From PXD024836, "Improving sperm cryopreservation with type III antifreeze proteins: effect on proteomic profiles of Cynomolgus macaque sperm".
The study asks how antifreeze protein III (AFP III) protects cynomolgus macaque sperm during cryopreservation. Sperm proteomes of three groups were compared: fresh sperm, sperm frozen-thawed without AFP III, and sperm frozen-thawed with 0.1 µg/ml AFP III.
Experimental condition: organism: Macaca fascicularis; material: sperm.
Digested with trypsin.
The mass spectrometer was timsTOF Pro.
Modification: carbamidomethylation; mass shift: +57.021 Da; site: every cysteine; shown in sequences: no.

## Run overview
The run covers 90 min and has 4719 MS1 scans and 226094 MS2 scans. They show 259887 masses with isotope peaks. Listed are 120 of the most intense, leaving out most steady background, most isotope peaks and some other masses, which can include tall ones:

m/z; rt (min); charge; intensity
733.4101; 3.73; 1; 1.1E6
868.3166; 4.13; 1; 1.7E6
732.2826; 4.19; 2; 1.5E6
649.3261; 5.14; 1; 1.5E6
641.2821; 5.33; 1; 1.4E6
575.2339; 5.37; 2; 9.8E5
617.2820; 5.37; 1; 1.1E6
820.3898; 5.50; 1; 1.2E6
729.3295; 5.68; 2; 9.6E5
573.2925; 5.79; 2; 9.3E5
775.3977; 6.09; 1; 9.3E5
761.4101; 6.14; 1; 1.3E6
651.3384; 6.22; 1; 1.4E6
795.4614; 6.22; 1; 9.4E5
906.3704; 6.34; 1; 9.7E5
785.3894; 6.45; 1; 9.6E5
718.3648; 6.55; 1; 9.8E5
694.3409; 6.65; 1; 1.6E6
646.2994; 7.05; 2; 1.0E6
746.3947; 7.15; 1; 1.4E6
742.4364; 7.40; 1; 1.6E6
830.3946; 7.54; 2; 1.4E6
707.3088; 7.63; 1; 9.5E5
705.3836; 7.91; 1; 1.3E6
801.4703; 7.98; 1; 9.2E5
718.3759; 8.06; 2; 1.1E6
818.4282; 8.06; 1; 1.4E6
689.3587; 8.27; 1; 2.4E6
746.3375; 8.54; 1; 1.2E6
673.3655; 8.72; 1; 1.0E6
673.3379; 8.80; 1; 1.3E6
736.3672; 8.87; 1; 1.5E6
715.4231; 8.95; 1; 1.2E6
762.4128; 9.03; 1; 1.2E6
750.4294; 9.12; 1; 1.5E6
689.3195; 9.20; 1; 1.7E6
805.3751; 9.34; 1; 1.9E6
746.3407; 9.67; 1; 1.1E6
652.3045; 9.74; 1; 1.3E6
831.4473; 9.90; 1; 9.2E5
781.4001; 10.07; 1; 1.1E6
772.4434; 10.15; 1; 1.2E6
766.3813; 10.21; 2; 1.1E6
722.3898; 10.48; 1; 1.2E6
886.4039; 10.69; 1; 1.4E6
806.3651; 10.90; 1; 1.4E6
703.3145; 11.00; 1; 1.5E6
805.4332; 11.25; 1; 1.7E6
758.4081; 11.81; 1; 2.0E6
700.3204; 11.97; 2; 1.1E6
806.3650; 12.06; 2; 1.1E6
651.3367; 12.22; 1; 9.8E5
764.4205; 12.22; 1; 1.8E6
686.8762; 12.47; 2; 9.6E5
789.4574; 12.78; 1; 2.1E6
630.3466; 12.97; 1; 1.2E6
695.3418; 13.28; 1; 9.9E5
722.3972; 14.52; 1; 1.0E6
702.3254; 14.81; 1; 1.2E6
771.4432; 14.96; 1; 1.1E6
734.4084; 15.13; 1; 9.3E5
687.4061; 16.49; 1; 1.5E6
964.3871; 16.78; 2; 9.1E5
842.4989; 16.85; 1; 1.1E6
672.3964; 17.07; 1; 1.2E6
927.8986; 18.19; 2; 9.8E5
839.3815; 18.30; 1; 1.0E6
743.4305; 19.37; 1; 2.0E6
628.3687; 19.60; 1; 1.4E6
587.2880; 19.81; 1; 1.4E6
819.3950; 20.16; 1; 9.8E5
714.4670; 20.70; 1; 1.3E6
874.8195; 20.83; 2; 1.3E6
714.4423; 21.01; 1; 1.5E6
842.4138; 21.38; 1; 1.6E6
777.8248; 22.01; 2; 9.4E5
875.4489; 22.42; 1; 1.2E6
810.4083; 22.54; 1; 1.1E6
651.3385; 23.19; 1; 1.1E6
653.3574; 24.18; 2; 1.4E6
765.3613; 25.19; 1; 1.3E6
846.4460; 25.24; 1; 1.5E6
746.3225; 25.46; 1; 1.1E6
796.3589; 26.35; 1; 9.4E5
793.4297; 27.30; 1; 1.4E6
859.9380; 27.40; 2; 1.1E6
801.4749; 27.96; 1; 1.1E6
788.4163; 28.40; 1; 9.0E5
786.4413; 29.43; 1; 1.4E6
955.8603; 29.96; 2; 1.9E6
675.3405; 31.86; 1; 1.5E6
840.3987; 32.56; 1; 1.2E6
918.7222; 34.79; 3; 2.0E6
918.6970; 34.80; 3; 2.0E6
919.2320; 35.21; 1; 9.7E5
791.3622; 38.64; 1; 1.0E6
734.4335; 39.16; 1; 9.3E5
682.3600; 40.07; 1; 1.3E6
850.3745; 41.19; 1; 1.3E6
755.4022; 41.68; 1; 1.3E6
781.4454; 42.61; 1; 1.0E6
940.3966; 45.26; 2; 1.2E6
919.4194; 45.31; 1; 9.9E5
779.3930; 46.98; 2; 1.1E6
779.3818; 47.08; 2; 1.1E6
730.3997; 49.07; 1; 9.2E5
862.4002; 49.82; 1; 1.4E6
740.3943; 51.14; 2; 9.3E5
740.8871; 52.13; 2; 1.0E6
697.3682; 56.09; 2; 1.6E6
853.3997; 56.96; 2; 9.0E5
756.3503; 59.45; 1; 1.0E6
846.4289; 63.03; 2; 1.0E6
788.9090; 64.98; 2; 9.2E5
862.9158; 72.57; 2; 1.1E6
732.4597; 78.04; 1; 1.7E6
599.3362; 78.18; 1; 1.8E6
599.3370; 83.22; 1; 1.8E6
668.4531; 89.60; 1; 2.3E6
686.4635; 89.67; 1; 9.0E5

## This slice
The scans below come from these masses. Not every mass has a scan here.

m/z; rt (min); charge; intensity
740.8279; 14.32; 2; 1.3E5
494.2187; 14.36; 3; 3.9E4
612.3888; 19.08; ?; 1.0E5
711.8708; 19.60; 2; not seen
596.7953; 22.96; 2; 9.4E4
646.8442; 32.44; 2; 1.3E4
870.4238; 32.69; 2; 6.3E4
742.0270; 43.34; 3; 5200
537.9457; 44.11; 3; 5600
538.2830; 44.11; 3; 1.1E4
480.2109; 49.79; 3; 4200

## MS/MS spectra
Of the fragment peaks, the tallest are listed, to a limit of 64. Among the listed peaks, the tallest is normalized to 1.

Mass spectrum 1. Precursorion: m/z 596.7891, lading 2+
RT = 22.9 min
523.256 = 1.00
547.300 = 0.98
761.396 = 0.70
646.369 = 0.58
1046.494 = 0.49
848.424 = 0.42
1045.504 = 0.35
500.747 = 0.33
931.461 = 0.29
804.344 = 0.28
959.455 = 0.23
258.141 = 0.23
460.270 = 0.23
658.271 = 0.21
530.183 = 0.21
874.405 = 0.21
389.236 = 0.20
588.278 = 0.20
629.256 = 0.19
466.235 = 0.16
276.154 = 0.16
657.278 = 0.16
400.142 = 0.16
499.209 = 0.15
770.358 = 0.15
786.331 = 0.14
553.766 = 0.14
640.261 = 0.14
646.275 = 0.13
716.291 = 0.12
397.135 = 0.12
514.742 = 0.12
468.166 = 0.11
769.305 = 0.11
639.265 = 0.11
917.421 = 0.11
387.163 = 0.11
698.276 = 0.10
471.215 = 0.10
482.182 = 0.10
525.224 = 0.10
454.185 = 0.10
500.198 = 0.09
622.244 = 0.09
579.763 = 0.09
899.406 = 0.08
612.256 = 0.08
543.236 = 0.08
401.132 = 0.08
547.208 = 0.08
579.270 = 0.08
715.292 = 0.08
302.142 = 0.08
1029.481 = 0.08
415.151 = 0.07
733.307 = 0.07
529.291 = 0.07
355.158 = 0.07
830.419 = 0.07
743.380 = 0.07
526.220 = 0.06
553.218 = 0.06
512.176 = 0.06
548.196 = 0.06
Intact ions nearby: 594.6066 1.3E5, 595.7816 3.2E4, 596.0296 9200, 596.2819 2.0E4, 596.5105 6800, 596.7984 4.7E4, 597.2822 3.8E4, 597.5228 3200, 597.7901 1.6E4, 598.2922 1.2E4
Ion assignments: {"y10(2+)": 523.256, "y5": 547.300, "y7": 761.396, "y6": 646.369, "y8": 848.424, "y10": 1045.504, "y9": 931.461, "b8": 804.344, "y2-18": 258.141, "y4": 460.270, "b5-17": 530.183, "y3": 389.236, "prec-17(2+)": 588.278, "b6-17": 629.256, "y9(2+)": 466.235, "y2": 276.154, "int(NT(-h2o)SD)": 400.142, "b8-18": 786.331, "b6": 646.275, "y10-17(2+)": 514.742, "b9": 917.421, "b9-18": 899.406, "b5": 547.208, "b7-18": 715.292, "b4-17": 415.151, "b7": 733.307, "y5-18": 529.291, "y8-18": 830.419, "y7-18": 743.380}
Rank 1: FNT(-h2o)SDVSAIEK 85%

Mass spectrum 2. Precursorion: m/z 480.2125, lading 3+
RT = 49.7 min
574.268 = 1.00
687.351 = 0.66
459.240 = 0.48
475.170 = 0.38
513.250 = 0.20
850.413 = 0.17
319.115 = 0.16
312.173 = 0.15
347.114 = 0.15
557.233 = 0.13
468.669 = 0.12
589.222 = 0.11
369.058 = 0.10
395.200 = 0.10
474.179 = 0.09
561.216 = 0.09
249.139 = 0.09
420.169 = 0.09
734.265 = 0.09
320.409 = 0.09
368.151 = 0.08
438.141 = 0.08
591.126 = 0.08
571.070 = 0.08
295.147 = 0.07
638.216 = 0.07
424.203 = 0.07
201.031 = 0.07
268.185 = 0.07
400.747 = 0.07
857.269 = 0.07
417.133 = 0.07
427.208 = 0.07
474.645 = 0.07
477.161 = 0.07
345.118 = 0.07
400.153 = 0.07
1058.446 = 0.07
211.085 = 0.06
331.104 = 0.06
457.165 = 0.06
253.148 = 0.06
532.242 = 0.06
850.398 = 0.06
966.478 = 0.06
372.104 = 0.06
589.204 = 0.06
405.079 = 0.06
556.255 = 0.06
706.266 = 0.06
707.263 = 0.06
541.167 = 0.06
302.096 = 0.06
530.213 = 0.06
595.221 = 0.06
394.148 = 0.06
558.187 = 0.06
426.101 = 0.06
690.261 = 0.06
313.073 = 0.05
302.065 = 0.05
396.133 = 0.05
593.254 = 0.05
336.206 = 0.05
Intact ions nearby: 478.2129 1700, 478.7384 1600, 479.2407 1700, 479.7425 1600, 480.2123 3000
Ion assignments: {"y4": 574.268, "y5": 687.351, "y3": 459.240, "b3": 475.170, "y6": 850.413, "a2": 319.115, "y2": 312.173, "b2": 347.114, "b5-18": 734.265, "y2-17": 295.147, "b3-18": 457.165, "y4-18": 556.255}
Rank 1: CWQNYLDFHR 99%

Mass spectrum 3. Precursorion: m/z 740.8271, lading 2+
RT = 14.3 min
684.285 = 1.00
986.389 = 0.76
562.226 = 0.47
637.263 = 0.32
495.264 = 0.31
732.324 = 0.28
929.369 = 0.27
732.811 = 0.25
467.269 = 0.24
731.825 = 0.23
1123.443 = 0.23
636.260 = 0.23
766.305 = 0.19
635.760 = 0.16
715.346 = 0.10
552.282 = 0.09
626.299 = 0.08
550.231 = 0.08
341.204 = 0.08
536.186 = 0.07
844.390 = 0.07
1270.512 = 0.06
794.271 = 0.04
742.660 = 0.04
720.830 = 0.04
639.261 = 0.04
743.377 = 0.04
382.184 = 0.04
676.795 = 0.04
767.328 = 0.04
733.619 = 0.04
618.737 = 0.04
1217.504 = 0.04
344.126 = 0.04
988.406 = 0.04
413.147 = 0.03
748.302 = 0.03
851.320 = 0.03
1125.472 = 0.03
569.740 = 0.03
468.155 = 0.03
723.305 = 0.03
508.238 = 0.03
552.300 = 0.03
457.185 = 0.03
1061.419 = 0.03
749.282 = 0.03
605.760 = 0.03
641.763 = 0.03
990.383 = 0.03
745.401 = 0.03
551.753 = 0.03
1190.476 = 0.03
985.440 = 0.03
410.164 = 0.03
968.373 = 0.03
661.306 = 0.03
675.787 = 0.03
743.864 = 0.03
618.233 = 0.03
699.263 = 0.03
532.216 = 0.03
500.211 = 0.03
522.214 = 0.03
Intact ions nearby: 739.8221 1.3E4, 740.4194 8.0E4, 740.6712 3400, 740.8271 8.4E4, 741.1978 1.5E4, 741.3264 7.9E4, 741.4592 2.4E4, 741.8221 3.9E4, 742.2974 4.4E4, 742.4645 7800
Ion assignments: {"y12(2+)": 684.285, "y9": 986.389, "y10(2+)": 562.226, "y6": 637.263, "b4": 495.264, "prec-18(2+) 13C": 732.324, "y8": 929.369, "a4": 467.269, "prec-18(2+)": 731.825, "y10": 1123.443, "y11(2+) 13C": 636.260, "y7": 766.305, "y11(2+)": 635.760, "b6": 715.346, "b5": 552.282, "y5": 550.231, "b7": 844.390, "y11": 1270.512, "int(PFH)": 382.184, "y7-17": 749.282, "y9-18": 968.373}
Rank 1: LPFHGYESACSGR 99%

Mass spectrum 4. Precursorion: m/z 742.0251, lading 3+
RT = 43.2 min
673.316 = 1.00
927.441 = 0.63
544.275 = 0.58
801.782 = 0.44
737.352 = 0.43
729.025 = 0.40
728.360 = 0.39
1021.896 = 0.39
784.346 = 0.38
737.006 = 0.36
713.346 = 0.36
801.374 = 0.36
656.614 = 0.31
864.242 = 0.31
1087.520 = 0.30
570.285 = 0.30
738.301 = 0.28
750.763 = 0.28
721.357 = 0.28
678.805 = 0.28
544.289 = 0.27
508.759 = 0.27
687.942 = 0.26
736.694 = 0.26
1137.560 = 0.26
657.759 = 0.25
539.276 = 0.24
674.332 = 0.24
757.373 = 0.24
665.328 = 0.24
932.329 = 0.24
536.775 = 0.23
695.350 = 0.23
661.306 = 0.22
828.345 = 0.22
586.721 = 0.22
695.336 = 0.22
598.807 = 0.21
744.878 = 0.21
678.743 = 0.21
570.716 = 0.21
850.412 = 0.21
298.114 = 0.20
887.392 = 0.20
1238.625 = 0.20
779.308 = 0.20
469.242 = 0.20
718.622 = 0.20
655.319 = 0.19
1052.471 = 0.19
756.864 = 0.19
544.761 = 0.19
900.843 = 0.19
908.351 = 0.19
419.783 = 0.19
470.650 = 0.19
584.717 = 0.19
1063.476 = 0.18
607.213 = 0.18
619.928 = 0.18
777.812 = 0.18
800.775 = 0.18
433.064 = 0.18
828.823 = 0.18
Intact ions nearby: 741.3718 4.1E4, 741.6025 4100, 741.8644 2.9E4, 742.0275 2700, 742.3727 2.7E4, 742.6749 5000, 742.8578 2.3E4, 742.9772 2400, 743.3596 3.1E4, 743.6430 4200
Ion assignments: none made
Rank 1: unidentified

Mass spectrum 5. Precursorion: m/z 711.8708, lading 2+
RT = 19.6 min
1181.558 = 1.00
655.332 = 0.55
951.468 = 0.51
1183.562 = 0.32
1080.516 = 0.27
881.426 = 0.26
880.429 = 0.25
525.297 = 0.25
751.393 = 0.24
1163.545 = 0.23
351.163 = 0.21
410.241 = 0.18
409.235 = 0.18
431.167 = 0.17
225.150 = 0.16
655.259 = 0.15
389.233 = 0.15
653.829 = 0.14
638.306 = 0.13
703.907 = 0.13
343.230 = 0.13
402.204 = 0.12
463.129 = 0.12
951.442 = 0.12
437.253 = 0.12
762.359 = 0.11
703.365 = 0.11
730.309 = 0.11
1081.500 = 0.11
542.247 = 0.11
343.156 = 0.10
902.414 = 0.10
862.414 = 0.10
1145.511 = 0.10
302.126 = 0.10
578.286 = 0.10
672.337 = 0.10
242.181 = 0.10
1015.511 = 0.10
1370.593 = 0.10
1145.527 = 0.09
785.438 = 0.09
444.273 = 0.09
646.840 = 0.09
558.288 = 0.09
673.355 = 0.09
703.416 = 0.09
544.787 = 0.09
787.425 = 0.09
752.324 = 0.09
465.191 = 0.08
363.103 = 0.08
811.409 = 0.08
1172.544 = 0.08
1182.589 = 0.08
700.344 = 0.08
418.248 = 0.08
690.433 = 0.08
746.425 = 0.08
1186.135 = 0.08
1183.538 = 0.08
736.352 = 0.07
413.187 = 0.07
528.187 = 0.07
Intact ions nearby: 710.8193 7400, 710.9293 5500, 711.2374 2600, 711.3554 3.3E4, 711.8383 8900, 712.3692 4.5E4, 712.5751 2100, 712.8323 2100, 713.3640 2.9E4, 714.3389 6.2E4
Ion assignments: {"y10": 1181.558, "y11(2+)": 655.332, "y8": 951.468, "y9": 1080.516, "y7 13C": 881.426, "y7": 880.429, "b5-18": 525.297, "y6": 751.393, "y10-18": 1163.545, "y3": 409.235, "y5": 638.306, "b3": 343.230, "prec-17(2+)": 703.365, "int(LND)": 343.156, "y7-18": 862.414, "b6": 672.337, "b2": 242.181, "b7": 785.438}
Rank 1: LKTEAELNDYVK 99%

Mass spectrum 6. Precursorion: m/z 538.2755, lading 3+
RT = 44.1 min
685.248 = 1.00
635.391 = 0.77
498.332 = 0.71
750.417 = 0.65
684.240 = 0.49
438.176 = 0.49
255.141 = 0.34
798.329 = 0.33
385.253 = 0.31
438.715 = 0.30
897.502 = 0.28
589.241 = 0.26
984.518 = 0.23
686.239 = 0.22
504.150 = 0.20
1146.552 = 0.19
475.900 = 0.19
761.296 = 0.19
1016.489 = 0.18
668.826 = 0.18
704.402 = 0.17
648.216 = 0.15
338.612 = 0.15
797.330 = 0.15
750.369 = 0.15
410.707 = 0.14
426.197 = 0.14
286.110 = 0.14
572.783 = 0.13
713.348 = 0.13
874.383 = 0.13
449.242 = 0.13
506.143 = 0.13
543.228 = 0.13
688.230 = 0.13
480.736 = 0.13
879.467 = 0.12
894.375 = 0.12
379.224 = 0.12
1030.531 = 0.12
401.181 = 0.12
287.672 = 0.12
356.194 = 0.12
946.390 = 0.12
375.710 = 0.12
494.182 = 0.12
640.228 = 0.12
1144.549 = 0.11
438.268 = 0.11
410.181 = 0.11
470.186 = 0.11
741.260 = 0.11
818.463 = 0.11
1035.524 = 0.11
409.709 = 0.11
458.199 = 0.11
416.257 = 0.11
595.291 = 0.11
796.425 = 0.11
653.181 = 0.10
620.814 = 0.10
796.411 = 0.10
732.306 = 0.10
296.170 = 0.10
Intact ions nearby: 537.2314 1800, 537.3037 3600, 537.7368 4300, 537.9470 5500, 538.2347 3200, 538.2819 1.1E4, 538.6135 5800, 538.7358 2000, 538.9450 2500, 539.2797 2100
Ion assignments: {"y5": 635.391, "y4": 498.332, "y6": 750.417, "y2-17": 255.141, "y3": 385.253, "y7": 897.502, "y8": 984.518, "y13(2+)": 750.369, "y9(2+)": 572.783, "y12-17(2+)": 713.348, "y7(2+)": 449.242, "b4": 356.194, "y6(2+)": 375.710, "y9": 1144.549, "y10-17(2+)": 620.814}
Rank 1: LGQGLCSFN(deam)HLLPR 99%

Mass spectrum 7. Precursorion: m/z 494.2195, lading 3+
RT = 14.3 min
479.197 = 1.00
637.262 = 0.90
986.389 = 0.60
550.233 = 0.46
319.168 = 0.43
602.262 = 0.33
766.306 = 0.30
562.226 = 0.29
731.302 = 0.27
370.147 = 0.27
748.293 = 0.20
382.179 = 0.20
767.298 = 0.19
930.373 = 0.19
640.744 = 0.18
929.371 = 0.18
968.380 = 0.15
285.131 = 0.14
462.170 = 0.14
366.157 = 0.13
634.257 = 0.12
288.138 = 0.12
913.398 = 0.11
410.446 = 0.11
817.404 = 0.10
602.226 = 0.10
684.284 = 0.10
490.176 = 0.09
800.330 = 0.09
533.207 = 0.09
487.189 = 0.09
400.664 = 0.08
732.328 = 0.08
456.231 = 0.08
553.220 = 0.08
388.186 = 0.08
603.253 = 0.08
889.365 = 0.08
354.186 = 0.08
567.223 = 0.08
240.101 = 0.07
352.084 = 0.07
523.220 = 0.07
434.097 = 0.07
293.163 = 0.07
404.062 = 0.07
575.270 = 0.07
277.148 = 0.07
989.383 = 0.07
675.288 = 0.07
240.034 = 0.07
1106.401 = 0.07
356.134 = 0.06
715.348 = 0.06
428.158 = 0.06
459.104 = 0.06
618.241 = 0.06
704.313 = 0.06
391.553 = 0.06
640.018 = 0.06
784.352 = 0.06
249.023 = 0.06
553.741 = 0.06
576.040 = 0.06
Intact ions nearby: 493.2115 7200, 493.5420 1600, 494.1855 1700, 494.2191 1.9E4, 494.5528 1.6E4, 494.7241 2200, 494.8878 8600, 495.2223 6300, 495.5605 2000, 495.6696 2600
Same neutral mass as scan 3, in a different charge state and at about the same time. The peaks in common include that scan's b6, y5, y6, y7, y8, y9, y10(2+) and y12(2+).
Ion assignments: {"y4": 479.197, "y6": 637.262, "y9": 986.389, "y5": 550.233, "y3": 319.168, "int(PFHGY)": 602.262, "y7": 766.306, "y10(2+)": 562.226, "int(PFHGYE)": 731.302, "y7-18": 748.293, "int(PFH)": 382.179, "y8 13C": 930.373, "y8": 929.371, "y9-18": 968.380, "int(FH)": 285.131, "y4-17": 462.170, "y12(2+)": 684.284, "y5-17": 533.207, "int(HGYE)": 487.189, "y10-18(2+)": 553.220, "y4(2+)": 240.101, "b6": 715.348}
Rank 1: LPFHGYESACSGR 99%

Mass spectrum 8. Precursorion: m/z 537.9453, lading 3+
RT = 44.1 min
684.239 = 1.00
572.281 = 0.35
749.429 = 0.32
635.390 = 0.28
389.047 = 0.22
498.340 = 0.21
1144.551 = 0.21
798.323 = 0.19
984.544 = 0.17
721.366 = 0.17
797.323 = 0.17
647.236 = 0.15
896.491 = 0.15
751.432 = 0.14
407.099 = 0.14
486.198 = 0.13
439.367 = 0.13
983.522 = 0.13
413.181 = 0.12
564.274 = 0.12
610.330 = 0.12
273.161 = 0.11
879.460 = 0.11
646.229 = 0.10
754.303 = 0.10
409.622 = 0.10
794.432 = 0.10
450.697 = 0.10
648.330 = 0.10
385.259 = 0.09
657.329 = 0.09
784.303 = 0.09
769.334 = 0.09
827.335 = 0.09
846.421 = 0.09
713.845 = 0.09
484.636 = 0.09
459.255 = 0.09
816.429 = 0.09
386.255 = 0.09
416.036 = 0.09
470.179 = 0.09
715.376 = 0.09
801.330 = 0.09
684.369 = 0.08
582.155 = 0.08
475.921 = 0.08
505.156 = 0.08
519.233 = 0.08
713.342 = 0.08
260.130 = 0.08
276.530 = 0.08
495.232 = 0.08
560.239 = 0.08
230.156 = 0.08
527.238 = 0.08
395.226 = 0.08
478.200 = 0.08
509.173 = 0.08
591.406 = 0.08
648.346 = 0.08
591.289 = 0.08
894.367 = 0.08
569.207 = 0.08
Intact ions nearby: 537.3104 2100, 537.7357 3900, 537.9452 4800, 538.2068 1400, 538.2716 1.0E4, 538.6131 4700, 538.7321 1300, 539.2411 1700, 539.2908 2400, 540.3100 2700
Relative to scan 6, the neutral mass is about 0.99 Da lighter. The peaks in common include scan 6's y3, y4 and y5. Shifted by that mass, divided by the ion's charge: that scan's y6 to 749.429, y7 to 896.491, y8 to 983.522, y9(2+) to 572.281.
Ion assignments: {"y9(2+)": 572.281, "y6": 749.429, "y5": 635.390, "y4": 498.340, "y12(2+)": 721.366, "y7": 896.491, "y8": 983.522, "y7-17": 879.460, "y11-18(2+)": 648.330, "y3": 385.259, "y11(2+)": 657.329}
Rank 1: LGQGLCSFNHLLPR 90%

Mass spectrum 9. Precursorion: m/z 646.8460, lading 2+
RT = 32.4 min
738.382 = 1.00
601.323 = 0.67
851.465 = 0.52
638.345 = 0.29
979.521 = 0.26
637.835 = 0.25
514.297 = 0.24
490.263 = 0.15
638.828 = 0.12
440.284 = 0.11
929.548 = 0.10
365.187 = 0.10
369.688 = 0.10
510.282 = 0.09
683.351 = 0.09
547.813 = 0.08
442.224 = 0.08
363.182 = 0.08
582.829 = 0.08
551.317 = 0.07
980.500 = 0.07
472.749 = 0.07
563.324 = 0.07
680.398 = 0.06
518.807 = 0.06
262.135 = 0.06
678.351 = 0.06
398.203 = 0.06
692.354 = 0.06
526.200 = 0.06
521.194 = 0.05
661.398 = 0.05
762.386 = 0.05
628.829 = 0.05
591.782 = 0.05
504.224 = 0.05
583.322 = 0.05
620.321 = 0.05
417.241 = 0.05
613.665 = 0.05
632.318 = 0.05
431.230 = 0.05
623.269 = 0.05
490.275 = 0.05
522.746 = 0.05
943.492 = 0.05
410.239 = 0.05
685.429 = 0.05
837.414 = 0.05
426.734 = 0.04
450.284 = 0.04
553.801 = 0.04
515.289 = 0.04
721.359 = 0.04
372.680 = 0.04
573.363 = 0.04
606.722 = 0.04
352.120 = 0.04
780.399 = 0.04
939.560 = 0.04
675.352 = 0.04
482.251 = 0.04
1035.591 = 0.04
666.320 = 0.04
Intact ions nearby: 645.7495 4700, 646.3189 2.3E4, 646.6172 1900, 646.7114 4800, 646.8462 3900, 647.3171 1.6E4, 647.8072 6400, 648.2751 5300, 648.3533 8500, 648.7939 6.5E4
Ion assignments: {"y6": 738.382, "y5": 601.323, "y7": 851.465, "y8": 979.521, "prec-18(2+)": 637.835, "y4": 514.297, "y8(2+)": 490.263, "b4": 442.224, "y3": 417.241, "y6-17": 721.359}
Rank 1: EALQLHSPIER 99%

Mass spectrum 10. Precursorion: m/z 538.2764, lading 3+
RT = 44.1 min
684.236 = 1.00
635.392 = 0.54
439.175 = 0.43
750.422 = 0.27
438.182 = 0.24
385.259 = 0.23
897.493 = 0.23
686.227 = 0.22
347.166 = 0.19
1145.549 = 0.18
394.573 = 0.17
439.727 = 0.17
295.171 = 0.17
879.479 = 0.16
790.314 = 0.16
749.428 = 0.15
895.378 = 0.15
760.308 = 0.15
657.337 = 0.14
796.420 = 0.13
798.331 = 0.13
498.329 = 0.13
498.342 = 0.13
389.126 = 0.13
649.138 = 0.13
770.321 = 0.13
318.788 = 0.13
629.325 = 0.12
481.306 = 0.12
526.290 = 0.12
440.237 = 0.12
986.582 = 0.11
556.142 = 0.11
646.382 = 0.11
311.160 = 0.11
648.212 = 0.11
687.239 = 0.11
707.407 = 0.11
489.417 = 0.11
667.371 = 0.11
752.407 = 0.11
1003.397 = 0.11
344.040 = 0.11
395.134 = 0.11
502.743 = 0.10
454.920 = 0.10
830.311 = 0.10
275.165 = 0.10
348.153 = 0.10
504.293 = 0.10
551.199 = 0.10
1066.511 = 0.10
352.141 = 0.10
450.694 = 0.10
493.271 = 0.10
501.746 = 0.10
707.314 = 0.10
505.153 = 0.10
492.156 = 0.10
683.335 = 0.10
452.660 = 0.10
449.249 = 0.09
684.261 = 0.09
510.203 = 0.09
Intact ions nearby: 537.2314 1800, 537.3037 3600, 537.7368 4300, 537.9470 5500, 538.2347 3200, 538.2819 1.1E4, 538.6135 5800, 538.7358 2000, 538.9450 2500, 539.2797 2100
Same precursor as scan 6 and at about the same time. The peaks in common include scan 6's y3, y4, y5, y6, y7 and y7(2+).
Ion assignments: {"y5": 635.392, "y6": 750.422, "y3": 385.259, "y7": 897.493, "y4": 498.342, "y10(2+)": 629.325, "y4-17": 481.306, "y7(2+)": 449.249}
Rank 1: LGQGLCSFN(deam)HLLPR 85%

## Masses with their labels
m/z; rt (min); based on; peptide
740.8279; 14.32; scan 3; LPFHGYESACSGR
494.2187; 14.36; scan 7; LPFHGYESACSGR
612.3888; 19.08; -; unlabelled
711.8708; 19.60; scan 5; LKTEAELNDYVK
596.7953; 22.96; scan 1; FNT(-h2o)SDVSAIEK
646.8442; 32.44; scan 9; EALQLHSPIER
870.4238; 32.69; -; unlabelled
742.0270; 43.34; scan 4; unlabelled
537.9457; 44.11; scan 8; LGQGLCSFNHLLPR
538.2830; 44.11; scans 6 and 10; LGQGLCSFN(deam)HLLPR
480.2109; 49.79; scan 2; CWQNYLDFHR